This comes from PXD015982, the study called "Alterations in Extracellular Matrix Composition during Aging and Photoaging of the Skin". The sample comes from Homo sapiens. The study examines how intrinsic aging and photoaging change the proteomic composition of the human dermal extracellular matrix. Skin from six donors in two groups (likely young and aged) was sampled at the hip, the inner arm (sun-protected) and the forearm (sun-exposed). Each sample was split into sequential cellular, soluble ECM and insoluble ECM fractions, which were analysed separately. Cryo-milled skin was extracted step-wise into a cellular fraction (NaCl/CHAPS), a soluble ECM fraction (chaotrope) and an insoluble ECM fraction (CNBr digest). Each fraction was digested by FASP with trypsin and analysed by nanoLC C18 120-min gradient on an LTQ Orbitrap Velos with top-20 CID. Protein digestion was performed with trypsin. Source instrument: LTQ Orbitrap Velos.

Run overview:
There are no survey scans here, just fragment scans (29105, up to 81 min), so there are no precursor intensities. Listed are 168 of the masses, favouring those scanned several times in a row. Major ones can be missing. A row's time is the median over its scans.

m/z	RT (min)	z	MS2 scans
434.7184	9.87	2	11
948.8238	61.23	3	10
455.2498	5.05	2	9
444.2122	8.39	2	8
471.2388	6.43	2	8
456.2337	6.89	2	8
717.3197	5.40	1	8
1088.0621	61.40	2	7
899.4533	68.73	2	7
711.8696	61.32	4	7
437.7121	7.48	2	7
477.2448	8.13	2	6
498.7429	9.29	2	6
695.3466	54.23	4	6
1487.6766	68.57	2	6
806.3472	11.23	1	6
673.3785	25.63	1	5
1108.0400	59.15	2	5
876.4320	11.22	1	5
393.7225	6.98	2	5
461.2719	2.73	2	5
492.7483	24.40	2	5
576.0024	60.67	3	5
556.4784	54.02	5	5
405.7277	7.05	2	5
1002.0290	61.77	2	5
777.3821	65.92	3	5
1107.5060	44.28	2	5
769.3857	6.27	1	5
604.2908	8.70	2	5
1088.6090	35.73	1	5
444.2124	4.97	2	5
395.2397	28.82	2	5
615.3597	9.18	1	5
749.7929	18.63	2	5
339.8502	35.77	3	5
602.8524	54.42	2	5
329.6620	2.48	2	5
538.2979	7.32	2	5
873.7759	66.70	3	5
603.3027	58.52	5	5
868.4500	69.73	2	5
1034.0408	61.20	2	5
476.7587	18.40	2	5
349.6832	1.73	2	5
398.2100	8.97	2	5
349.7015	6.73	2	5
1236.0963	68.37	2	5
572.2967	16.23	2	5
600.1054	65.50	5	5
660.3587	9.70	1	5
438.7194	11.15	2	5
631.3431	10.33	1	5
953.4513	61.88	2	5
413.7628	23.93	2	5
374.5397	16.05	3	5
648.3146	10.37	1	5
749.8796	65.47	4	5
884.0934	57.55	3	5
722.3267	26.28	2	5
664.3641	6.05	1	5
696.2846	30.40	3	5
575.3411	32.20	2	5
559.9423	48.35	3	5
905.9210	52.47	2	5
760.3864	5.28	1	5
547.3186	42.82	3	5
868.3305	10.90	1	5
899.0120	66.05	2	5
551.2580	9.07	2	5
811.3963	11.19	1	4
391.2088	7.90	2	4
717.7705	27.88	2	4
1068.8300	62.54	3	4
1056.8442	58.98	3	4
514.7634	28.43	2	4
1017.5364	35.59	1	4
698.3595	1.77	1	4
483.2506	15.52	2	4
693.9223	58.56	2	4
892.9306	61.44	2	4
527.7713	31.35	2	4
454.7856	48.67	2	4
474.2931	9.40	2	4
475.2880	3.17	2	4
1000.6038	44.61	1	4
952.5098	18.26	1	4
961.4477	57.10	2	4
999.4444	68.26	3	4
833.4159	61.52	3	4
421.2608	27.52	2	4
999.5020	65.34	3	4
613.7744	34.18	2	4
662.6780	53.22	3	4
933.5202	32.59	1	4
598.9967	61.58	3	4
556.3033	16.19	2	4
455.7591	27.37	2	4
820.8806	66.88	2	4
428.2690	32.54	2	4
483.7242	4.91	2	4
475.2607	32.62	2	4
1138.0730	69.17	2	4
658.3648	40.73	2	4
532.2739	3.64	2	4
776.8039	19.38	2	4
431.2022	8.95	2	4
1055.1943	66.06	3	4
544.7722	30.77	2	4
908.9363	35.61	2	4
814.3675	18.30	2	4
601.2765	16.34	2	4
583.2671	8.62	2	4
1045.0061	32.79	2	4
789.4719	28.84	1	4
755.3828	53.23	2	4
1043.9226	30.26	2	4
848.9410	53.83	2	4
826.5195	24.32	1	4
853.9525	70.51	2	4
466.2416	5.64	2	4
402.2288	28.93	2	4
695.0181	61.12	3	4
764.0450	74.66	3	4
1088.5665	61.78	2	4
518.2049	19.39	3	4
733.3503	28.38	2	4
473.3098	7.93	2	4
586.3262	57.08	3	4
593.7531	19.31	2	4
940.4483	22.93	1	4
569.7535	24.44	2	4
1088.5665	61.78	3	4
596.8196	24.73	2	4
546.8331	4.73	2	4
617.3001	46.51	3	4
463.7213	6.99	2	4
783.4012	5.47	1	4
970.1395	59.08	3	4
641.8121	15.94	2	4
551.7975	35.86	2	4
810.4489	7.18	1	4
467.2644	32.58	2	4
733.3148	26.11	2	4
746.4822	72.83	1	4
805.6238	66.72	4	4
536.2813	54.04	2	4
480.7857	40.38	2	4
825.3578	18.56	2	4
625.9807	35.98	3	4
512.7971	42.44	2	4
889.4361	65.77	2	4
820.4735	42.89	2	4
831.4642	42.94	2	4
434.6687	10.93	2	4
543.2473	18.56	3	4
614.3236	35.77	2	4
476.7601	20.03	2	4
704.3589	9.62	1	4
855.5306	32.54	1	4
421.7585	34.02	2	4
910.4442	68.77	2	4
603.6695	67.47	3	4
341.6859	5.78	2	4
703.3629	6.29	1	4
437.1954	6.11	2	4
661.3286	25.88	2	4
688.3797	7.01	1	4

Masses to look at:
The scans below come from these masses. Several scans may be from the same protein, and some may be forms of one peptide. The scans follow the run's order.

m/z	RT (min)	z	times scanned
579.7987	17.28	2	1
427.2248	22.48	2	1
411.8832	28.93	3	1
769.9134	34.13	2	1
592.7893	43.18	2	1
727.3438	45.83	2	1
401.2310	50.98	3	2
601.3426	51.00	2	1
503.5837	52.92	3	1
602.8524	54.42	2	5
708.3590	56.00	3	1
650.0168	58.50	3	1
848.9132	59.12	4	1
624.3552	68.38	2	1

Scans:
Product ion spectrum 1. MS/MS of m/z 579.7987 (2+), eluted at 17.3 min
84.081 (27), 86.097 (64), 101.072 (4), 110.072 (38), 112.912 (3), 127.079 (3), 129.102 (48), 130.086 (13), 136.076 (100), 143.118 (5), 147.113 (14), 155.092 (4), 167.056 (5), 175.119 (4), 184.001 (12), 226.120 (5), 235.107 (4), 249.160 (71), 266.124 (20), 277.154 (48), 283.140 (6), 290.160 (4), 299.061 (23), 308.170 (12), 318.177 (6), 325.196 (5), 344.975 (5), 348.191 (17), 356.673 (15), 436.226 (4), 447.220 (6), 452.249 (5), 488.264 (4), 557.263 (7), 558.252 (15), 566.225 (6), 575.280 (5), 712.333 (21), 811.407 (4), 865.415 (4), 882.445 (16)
Fragment ions: 84.081 is imm. K-17 | 86.097 is imm. L/I | 101.072 is imm. Q | 110.072 is imm. H | 129.102 is y(1)-18 | 130.086 is y(1)-17 | 136.076 is imm. Y | 147.113 is y(1) | 235.107 is internal YA | 249.160 is a(2) | 266.124 is internal HQ | 277.154 is b(2) | 308.170 is internal AVH | 318.177 is y(3) | 348.191 is b(3) | 356.673 is y(6)^2+ | 447.220 is y(4) | 557.263 is y(5)-18 | 558.252 is y(5)-17 | 575.280 is y(5) | 712.333 is y(6) | 811.407 is y(7) | 865.415 is y(8)-17 | 882.445 is y(8)
Likeliest peptide: LYAVHQEGNK
Confidence: almost certain

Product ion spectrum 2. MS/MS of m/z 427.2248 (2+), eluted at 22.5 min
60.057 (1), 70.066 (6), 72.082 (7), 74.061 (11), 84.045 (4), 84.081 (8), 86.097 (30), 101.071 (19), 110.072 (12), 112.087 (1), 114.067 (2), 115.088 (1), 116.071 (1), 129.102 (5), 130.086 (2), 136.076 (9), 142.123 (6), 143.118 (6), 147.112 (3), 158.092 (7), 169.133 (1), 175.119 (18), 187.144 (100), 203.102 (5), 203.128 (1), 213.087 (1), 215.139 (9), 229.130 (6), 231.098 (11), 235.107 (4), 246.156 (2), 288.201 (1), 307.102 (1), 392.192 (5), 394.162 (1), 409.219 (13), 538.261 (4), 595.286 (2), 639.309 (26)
Fragment ions: 74.061 is a(1) | 84.045 is imm. E-18 | 86.097 is imm. L/I | 112.087 is imm. R-17 | 136.076 is imm. Y | 158.092 is y(1)-17 | 175.119 is y(1) | 187.144 is a(2) | 203.102 is internal TE-28 | 213.087 is internal TE-18 | 215.139 is b(2) | 229.130 is y(2)-17 | 231.098 is internal TE | 235.107 is internal YA | 246.156 is y(2) | 392.192 is y(3)-17 | 394.162 is internal TEY | 409.219 is y(3) | 538.261 is y(4) | 639.309 is y(5)
Likeliest peptide: TITEYAR
Confidence: almost certain

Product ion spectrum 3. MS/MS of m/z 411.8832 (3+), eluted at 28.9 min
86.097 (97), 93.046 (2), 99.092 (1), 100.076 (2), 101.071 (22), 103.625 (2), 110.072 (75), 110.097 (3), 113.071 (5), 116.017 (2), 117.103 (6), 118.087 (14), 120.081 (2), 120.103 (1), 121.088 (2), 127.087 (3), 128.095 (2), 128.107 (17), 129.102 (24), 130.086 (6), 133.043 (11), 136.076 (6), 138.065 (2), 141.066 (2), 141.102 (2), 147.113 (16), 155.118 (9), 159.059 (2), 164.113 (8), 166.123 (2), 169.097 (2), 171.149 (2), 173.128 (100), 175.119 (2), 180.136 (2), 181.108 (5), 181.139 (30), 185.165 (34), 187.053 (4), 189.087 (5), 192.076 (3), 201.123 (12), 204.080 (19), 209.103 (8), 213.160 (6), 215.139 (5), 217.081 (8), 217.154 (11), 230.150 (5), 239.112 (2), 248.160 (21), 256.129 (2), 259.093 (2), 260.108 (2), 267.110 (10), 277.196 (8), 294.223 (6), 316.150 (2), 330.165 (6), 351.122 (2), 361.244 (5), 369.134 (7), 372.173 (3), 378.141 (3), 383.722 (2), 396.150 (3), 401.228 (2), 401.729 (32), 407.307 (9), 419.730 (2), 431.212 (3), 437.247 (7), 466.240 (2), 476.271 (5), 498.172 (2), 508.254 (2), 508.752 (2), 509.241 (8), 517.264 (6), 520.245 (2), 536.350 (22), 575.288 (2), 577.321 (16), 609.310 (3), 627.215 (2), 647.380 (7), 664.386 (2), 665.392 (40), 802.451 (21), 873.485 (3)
Fragment ions: 86.097 is imm. L/I | 110.072 is imm. H | 133.043 is imm. C(cam) | 164.113 is y(1)-17 | 173.128 is a(2) | 181.108 is internal AH-28 | 181.139 is y(1) | 201.123 is b(2) | 209.103 is internal AH | 239.112 is internal HE-28 | 259.093 is internal EE | 260.108 is internal VC(cam) | 267.110 is internal HE | 277.196 is y(2)-17 | 294.223 is y(2) | 369.134 is internal C(cam)AH | 372.173 is internal EEL | 378.141 is internal HEE-18 | 396.150 is internal HEE | 401.729 is y(6)^2+ | 407.307 is y(3) | 437.247 is y(7)^2+ | 508.254 is y(8)-18^2+ | 508.752 is y(8)-17^2+ | 517.264 is y(8)^2+ | 536.350 is y(4) | 647.380 is y(5)-18 | 665.392 is y(5) | 802.451 is y(6) | 873.485 is y(7)
Likeliest peptide: TVC(cam)AHEELLR(+6)
Confidence: almost certain

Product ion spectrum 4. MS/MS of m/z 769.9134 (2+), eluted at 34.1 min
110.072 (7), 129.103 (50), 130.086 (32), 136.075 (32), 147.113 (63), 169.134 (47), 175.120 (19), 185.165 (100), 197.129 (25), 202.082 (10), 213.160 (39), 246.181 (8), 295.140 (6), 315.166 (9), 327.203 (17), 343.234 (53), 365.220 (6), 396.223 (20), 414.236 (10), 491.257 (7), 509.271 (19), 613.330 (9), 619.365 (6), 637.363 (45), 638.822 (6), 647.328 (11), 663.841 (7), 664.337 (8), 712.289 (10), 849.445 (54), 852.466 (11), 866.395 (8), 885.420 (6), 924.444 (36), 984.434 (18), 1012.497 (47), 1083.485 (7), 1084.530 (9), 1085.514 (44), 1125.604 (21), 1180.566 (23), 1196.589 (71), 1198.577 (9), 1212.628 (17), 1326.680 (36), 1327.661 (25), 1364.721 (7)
Fragment ions: 129.103 is y(1)-18 | 130.086 is y(1)-17 | 136.075 is imm. Y | 147.113 is y(1) | 169.134 is internal PV-28 | 185.165 is a(2) | 197.129 is internal PV | 202.082 is internal NS | 213.160 is b(2) | 246.181 is y(2) | 315.166 is internal NSL | 327.203 is b(3) | 343.234 is y(3) | 396.223 is b(4)-18 | 414.236 is b(4) | 638.822 is b(12)-17^2+ | 647.328 is b(12)^2+ | 663.841 is y(12)^2+ | 664.337 is y(12)^2+ 13C | 849.445 is y(8) | 924.444 is b(8) | 1012.497 is y(9) | 1125.604 is y(10) | 1196.589 is b(11) | 1212.628 is y(11) | 1326.680 is y(12)
Likeliest peptide: LVNSLYPDGSKPVK + a sodium ion in place of a proton (+21.982 Da) (site open)
Confidence: highly likely

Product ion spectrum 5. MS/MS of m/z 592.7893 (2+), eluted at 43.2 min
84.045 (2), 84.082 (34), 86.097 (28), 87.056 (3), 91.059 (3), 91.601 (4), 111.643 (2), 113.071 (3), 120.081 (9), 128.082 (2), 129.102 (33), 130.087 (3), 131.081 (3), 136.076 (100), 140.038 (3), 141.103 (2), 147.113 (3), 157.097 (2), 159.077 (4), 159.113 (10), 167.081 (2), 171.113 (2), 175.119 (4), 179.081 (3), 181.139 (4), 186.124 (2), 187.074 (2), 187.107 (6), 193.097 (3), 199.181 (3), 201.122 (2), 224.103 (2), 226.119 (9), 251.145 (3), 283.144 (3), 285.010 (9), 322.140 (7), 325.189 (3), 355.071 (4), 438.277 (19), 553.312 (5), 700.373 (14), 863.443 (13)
Fragment ions: 86.097 is imm. L/I | 120.081 is imm. F | 131.081 is a(2) | 136.076 is imm. Y | 159.077 is b(2) | 171.113 is internal GI | 181.139 is y(1) | 201.122 is internal IS | 251.145 is y(2)-17 | 322.140 is b(3) | 438.277 is y(4) | 700.373 is y(6) | 863.443 is y(7)
Likeliest peptide: TGYYFDGISR(+6)
Confidence: almost certain

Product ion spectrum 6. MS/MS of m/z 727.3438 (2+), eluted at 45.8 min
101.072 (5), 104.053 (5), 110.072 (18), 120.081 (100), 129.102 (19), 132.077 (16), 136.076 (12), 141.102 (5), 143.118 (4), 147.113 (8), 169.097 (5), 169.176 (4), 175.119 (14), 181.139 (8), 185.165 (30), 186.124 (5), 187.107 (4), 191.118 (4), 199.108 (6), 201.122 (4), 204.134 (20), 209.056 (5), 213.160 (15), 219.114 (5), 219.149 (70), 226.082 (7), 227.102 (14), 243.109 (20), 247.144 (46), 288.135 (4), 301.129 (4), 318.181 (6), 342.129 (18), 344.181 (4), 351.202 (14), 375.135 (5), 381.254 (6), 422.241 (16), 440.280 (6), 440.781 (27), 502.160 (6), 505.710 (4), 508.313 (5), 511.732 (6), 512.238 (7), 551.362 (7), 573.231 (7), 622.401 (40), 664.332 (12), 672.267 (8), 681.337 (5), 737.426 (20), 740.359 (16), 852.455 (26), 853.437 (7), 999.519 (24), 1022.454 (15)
Fragment ions: 120.081 is imm. F | 129.102 is y(1)-18 | 147.113 is y(1) | 186.124 is y(2)-18 | 187.107 is y(2)-17 | 204.134 is y(2) | 219.149 is a(2) | 247.144 is b(2) | 318.181 is b(3) | 342.129 is internal PED | 351.202 is y(3) | 375.135 is internal DC(cam)V | 422.241 is y(4) | 502.160 is internal PEDC(cam) | 511.732 is y(9)^2+ | 512.238 is y(9)^2+ 13C | 672.267 is internal PEDC(cam)VA | 681.337 is y(6) | 1022.454 is y(9)
Likeliest peptide: VFANPEDC(cam)VAFGK
Confidence: almost certain

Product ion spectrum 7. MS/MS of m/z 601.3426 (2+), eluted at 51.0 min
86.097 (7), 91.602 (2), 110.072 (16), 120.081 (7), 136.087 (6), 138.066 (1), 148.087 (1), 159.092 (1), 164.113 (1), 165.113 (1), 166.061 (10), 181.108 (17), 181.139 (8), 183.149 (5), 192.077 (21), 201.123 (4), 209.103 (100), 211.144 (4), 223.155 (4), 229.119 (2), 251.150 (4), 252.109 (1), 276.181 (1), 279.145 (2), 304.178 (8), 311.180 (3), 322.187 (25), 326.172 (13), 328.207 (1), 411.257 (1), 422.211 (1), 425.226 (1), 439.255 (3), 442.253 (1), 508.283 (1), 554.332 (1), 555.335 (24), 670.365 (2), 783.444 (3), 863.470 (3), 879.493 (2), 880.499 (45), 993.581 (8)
Fragment ions: 86.097 is imm. L/I | 110.072 is imm. H | 120.081 is imm. F | 164.113 is y(1)-17 | 181.108 is a(2) | 181.139 is y(1) | 183.149 is internal LP-28 | 201.123 is internal LD-28 | 209.103 is b(2) | 211.144 is internal LP | 223.155 is internal HL-28 | 229.119 is internal LD | 251.150 is internal HL | 304.178 is b(3)-18 | 311.180 is y(2)-17 | 322.187 is b(3) | 326.172 is internal PLD | 328.207 is y(2) | 425.226 is y(3)-17 | 439.255 is internal LPLD | 442.253 is y(3) | 555.335 is y(4) | 670.365 is y(5) | 783.444 is y(6) | 863.470 is y(7)-17 | 880.499 is y(7) | 993.581 is y(8)
Likeliest peptide: AHLPLDINFR(+6)
Confidence: almost certain

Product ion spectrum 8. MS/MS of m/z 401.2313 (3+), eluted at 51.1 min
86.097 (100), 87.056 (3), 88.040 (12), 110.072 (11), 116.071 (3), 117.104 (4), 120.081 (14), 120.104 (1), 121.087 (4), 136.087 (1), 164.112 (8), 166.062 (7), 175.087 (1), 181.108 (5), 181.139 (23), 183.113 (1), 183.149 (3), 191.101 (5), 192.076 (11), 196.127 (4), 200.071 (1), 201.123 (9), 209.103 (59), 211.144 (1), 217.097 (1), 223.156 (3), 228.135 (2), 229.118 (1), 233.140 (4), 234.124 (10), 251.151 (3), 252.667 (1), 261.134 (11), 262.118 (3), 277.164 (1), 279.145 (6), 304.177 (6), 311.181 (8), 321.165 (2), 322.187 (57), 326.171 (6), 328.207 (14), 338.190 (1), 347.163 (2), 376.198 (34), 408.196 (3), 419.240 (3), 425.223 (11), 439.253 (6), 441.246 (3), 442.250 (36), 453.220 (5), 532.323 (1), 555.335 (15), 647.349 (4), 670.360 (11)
The same neutral mass as scan 7, in a different charge state and at about the same time. Shared peaks include that scan's b(2), b(3), y(1), y(2), y(3), y(4) and y(5).
Fragment ions: 86.097 is imm. L/I | 87.056 is imm. N | 88.040 is imm. D | 110.072 is imm. H | 120.081 is imm. F | 164.112 is y(1)-17 | 181.108 is a(2) | 181.139 is y(1) | 183.149 is internal LP-28 | 201.123 is internal LD-28 | 209.103 is b(2) | 211.144 is internal LP | 223.156 is internal HL-28 | 228.135 is internal IN | 229.118 is internal LD | 234.124 is internal NF-28 | 251.151 is internal HL | 262.118 is internal NF | 304.177 is b(3)-18 | 311.181 is y(2)-17 | 322.187 is b(3) | 326.171 is internal PLD | 328.207 is y(2) | 419.240 is b(4) | 425.223 is y(3)-17 | 439.253 is internal LPLD | 442.250 is y(3) | 532.323 is b(5) | 555.335 is y(4) | 647.349 is b(6) | 670.360 is y(5)
Likeliest peptide: AHLPLDINFR(+6)
Confidence: almost certain

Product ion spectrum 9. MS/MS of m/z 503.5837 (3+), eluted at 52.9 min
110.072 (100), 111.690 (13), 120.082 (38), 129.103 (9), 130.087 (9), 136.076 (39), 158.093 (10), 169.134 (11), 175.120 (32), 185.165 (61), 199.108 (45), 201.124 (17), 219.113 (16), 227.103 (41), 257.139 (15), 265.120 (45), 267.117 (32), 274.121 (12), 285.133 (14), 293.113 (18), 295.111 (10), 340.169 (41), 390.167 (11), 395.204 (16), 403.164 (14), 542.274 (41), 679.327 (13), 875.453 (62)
Fragment ions: 110.072 is imm. H | 120.082 is imm. F | 136.076 is imm. Y | 158.093 is y(1)-17 | 175.120 is y(1) | 199.108 is a(2) | 227.103 is b(2) | 257.139 is internal HF-28 | 265.120 is internal EY-28 | 267.117 is internal YM-28 | 285.133 is internal HF | 293.113 is internal EY | 295.111 is internal YM | 340.169 is y(5)^2+ | 390.167 is b(3) | 395.204 is y(3) | 542.274 is y(4) | 679.327 is y(5) | 875.453 is y(7)
Likeliest peptide: PEYMLPVHFYGR
Confidence: almost certain

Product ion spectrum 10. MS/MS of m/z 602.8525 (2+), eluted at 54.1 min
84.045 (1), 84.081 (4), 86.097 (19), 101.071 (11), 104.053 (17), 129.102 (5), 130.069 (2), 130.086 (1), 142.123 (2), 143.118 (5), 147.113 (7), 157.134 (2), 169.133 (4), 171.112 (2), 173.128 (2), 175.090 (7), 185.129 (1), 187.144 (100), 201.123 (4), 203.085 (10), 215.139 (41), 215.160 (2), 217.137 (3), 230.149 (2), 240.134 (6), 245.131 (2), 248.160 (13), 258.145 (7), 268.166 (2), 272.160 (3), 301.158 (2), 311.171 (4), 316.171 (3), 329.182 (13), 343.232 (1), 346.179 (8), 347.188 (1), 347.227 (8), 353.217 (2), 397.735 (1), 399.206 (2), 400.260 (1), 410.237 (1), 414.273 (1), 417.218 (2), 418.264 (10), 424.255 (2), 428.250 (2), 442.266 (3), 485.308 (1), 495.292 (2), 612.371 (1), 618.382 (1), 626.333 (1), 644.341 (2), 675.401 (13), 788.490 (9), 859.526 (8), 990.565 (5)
Fragment ions: 84.081 is imm. K-17 | 86.097 is imm. L/I | 104.053 is imm. M | 129.102 is y(1)-18 | 130.086 is y(1)-17 | 143.118 is internal LG-28 | 147.113 is y(1) | 157.134 is internal AL-28 | 171.112 is internal LG | 173.128 is internal SL-28 | 175.090 is internal MA-28 | 185.129 is internal AL | 187.144 is a(2) | 201.123 is internal SL | 203.085 is internal MA | 215.139 is b(2) | 217.137 is internal LM-28 | 230.149 is y(2)-18 | 240.134 is internal LGS-18 | 245.131 is internal LM | 248.160 is y(2) | 258.145 is internal LGS | 272.160 is internal SLA | 316.171 is internal LMA | 329.182 is internal ALGS | 346.179 is b(3) | 347.227 is y(3) | 399.206 is b(4)-18 | 417.218 is b(4) | 418.264 is y(4) | 618.382 is y(6) | 675.401 is y(7) | 788.490 is y(8) | 859.526 is y(9) | 990.565 is y(10)
Likeliest peptide: TLMALGSLAVTK
Confidence: almost certain

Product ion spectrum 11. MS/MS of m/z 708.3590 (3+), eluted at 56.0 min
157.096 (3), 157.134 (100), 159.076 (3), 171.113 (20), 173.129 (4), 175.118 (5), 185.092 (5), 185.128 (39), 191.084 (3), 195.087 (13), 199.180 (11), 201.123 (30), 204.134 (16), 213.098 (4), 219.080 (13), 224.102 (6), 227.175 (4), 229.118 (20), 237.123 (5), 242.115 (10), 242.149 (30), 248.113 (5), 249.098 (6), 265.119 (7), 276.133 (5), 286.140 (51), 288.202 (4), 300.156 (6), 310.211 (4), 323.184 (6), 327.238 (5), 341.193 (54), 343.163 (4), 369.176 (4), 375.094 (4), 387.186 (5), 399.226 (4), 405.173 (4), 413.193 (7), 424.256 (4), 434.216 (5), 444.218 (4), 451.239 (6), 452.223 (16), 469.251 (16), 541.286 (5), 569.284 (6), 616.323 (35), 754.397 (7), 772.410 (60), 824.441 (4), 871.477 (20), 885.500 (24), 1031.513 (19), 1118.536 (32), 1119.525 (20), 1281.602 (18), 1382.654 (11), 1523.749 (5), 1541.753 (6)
Fragment ions: 157.096 is internal VG | 157.134 is a(2) | 159.076 is internal GT | 171.113 is internal IG | 185.128 is b(2) | 195.087 is internal HG | 201.123 is internal ID-28 | 204.134 is y(2) | 229.118 is internal ID | 237.123 is internal TY-28 | 242.149 is b(3) | 265.119 is internal TY | 276.133 is internal FQ | 286.140 is internal GID | 323.184 is y(3)-18 | 341.193 is y(3) | 387.186 is internal DLGT | 399.226 is internal IGID | 413.193 is internal FQH | 451.239 is y(4)-18 | 452.223 is y(4)-17 | 469.251 is y(4) | 616.323 is y(5) | 772.410 is y(7) | 871.477 is y(8) | 1031.513 is y(9) | 1118.536 is y(10) | 1281.602 is y(11) | 1382.654 is y(12)
Likeliest peptide: AIGIDLGTTYSC(cam)VGVFQHGK
Confidence: almost certain

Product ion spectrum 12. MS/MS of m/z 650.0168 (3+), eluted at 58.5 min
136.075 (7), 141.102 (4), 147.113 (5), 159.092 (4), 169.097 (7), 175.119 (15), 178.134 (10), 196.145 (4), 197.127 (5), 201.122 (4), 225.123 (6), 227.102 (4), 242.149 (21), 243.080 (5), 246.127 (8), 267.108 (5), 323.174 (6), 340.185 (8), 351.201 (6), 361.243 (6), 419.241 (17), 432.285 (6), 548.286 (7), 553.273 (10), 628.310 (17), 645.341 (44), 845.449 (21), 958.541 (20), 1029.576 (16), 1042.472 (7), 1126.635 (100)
Fragment ions: 141.102 is internal PA-28 | 169.097 is internal PA | 175.119 is y(1) | 201.122 is internal LS | 225.123 is b(2)-17 | 227.102 is internal PE | 242.149 is b(2) | 323.174 is y(5)^2+ | 340.185 is internal IPE | 419.241 is y(3) | 548.286 is y(4) | 628.310 is y(5)-17 | 645.341 is y(5) | 845.449 is y(7) | 958.541 is y(8) | 1029.576 is y(9) | 1126.635 is y(10)
Likeliest peptide: IQLNDTHPALSIPELMR
Confidence: almost certain

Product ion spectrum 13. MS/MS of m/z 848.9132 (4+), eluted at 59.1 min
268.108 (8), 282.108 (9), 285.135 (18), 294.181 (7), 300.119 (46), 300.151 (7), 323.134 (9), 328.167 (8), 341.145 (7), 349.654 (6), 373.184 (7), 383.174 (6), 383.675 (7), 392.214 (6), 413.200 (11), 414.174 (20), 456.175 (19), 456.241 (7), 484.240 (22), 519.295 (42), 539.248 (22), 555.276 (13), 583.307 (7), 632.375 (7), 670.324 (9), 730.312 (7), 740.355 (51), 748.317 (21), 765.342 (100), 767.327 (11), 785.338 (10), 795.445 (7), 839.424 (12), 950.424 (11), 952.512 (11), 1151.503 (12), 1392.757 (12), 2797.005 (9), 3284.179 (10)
Fragment ions: 285.135 is b(2) | 328.167 is internal PMV | 349.654 is b(5)^2+ | 392.214 is y(4) | 414.174 is b(3) | 555.276 is y(5) | 740.355 is y(7) | 767.327 is b(6)-18 | 785.338 is b(6) | 839.424 is y(8) | 952.512 is y(9) | 1392.757 is y(13)
Likeliest peptide: FHEFHSPALEDADFDNKPMVLLVGQYSTGK
Confidence: highly likely

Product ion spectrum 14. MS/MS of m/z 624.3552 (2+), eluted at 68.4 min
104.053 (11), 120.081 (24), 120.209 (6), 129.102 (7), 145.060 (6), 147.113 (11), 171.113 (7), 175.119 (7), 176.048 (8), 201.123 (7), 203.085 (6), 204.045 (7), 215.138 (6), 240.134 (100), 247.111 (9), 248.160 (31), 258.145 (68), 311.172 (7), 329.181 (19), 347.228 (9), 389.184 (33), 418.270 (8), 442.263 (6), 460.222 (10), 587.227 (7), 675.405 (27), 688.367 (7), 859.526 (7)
Relative to scan 10, this peptide measures about 43.01 Da heavier. The peaks in common include that scan's y(1), y(2), y(3), y(4), y(7) and y(9). Shifted by that mass: that scan's b(2) to 258.145, b(3) to 389.184, b(4) to 460.222.
Fragment ions: 104.053 is imm. M | 129.102 is y(1)-18 | 145.060 is b(1) | 147.113 is y(1) | 171.113 is internal LG | 201.123 is internal SL | 203.085 is internal MA | 240.134 is b(2)-18 | 248.160 is y(2) | 258.145 is b(2) | 329.181 is internal ALGS | 347.228 is y(3) | 389.184 is b(3) | 418.270 is y(4) | 460.222 is b(4) | 675.405 is y(7) | 859.526 is y(9)
Likeliest peptide: (carb)-TLMALGSLAVTK
Confidence: highly likely

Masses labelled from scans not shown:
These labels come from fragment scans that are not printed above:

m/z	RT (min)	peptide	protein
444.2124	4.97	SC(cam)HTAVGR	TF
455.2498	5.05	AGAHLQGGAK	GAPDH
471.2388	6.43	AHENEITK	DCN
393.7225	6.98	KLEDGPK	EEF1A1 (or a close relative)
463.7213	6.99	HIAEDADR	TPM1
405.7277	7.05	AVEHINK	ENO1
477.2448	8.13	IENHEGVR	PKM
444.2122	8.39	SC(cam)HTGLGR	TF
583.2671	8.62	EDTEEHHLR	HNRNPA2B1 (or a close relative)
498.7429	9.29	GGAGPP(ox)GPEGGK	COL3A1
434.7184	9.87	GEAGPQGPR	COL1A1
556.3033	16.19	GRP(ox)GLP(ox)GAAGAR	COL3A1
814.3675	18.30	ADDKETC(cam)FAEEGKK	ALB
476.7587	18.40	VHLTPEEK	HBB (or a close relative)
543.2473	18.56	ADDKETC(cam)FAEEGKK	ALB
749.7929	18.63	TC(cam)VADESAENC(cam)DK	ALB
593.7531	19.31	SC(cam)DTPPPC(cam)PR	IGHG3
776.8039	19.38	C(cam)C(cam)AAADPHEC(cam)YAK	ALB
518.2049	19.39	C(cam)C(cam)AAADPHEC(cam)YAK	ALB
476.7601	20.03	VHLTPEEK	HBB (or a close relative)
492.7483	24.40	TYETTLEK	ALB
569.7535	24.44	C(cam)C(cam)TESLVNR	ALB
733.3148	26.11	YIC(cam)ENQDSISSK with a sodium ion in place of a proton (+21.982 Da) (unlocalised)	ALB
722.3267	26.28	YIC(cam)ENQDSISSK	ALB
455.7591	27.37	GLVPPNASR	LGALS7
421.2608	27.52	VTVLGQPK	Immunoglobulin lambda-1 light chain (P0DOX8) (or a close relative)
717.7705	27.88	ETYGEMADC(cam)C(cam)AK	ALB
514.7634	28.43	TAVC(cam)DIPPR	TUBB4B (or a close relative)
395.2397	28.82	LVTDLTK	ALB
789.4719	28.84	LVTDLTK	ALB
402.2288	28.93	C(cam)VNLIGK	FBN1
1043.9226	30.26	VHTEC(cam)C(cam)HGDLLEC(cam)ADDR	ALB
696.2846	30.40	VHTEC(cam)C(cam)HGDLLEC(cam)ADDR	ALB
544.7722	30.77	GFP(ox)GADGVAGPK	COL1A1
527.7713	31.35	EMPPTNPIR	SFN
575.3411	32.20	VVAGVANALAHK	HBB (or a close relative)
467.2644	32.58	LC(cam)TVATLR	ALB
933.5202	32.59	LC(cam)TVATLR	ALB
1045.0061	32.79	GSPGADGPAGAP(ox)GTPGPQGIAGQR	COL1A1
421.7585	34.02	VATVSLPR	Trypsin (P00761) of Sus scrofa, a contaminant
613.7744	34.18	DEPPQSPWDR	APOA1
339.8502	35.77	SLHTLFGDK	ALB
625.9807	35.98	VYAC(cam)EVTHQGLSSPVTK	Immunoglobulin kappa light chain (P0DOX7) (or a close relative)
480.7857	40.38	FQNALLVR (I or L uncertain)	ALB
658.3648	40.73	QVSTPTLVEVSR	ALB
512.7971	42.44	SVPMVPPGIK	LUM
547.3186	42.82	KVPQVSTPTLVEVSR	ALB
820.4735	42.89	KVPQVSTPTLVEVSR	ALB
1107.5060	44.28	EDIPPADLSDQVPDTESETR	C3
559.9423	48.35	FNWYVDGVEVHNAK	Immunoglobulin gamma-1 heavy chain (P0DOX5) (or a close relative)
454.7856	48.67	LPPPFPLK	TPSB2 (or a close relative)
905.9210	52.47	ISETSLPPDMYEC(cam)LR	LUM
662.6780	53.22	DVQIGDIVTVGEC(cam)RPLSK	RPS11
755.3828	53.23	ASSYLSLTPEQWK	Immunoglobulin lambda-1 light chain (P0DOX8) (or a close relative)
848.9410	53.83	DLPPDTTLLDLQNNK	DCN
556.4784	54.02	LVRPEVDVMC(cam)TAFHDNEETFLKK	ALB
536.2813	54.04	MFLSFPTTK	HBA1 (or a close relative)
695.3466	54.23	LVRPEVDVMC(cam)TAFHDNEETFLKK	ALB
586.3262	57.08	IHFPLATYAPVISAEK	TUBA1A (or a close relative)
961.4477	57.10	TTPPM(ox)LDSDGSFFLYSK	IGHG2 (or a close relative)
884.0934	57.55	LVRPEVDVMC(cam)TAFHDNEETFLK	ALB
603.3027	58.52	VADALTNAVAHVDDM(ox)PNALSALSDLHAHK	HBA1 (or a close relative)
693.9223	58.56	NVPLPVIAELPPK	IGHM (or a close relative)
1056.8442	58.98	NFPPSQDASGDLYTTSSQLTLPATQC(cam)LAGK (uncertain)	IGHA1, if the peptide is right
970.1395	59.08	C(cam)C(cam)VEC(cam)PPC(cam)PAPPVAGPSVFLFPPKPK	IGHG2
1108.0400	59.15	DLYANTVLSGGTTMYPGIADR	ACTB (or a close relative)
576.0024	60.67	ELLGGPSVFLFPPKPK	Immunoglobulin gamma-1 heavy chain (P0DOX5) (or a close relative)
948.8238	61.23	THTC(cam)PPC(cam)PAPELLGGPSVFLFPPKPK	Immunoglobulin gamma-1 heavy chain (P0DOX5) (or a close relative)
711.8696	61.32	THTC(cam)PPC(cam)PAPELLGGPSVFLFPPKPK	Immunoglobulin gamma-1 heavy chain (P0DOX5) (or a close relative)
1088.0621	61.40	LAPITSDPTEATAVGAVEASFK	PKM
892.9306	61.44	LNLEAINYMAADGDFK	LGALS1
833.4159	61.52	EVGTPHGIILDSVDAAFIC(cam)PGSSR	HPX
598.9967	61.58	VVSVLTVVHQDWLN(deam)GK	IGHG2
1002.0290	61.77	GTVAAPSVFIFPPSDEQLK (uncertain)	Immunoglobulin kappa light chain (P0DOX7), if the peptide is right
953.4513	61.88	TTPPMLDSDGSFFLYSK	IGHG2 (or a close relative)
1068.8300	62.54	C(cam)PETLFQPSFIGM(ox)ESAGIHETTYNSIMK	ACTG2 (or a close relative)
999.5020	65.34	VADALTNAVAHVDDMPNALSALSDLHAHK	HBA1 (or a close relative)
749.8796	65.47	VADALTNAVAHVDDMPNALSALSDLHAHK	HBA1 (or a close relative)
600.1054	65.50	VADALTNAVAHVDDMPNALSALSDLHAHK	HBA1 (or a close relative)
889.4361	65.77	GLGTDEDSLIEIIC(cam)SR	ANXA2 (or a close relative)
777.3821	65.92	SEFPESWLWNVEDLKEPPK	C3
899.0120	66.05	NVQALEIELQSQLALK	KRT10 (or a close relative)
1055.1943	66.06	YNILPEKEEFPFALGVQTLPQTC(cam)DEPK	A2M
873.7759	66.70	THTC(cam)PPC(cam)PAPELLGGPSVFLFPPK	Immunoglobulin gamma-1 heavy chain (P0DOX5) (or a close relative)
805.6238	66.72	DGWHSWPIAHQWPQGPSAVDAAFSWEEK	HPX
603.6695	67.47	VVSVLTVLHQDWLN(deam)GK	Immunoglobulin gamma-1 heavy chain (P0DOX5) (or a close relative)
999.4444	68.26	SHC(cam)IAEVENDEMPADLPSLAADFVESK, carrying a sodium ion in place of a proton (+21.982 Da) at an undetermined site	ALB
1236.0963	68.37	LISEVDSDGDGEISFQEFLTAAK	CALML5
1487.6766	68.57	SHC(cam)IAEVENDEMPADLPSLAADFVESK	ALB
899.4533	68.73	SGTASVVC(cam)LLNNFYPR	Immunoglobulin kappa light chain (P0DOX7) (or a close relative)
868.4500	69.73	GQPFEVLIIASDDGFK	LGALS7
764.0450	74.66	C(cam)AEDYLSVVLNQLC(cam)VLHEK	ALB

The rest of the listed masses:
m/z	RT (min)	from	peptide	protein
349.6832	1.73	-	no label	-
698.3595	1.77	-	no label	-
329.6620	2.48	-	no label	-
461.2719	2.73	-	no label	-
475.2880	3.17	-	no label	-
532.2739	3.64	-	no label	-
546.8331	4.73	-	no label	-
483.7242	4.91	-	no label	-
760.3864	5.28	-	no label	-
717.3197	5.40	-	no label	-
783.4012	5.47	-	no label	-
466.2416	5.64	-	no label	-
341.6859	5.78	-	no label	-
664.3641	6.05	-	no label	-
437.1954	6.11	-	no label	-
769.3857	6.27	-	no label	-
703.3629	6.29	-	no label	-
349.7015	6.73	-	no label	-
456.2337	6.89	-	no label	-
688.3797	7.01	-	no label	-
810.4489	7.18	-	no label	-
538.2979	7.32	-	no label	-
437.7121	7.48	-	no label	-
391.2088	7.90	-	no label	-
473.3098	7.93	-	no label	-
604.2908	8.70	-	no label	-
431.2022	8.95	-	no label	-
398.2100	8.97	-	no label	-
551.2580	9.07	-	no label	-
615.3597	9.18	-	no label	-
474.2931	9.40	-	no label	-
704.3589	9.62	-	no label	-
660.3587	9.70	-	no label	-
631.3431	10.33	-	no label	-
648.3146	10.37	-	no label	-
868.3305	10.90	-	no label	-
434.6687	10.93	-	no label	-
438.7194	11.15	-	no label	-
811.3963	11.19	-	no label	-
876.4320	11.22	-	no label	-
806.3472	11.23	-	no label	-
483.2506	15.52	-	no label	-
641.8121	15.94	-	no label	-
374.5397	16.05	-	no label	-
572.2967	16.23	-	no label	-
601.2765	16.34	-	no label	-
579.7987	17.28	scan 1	LYAVHQEGNK	CCT8
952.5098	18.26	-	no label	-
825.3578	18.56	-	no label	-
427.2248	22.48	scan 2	TITEYAR	PYGB
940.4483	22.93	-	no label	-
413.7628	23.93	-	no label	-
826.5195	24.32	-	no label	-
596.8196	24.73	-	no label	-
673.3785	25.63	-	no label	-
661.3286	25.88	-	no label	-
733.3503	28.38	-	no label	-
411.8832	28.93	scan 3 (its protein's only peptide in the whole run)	TVC(cam)AHEELLR(+6)	MFAP2 (rests on one peptide)
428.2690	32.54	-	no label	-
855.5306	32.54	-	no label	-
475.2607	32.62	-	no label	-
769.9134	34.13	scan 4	LVNSLYPDGSKPVK plus a sodium ion in place of a proton (+21.982 Da), site not determined	TAGLN
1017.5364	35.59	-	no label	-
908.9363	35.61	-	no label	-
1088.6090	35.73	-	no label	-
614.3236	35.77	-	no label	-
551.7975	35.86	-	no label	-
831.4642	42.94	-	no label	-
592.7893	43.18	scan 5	TGYYFDGISR(+6)	FBLN1
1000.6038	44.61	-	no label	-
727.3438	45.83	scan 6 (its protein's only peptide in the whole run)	VFANPEDC(cam)VAFGK	MGST1 (rests on one peptide)
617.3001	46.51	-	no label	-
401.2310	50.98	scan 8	AHLPLDINFR(+6)	LAMA4
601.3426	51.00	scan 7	AHLPLDINFR(+6)	LAMA4
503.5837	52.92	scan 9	PEYMLPVHFYGR	PYGB
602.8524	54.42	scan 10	TLMALGSLAVTK	TAGLN
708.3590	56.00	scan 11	AIGIDLGTTYSC(cam)VGVFQHGK	HSPA1A (or a close relative)
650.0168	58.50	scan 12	IQLNDTHPALSIPELMR	PYGB
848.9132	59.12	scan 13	FHEFHSPALEDADFDNKPMVLLVGQYSTGK	EHD1 (or a close relative)
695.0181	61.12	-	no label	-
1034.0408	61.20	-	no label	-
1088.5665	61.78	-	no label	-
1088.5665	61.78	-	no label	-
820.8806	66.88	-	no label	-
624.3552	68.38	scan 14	(carb)-TLMALGSLAVTK	TAGLN
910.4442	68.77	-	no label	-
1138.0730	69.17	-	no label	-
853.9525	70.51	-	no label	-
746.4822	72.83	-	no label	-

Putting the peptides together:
- Scans 2, 9 and 12: 3 peptides of Glycogen phosphorylase, brain form (PYGB, P11216). These scans cover residues 195-206, 336-352 and 817-823 of its 843 residues.
- Scans 4, 10 and 14: 2 peptides of Transgelin (TAGLN, Q01995). These scans cover residues 65-78 and 129-140 of its 201 residues.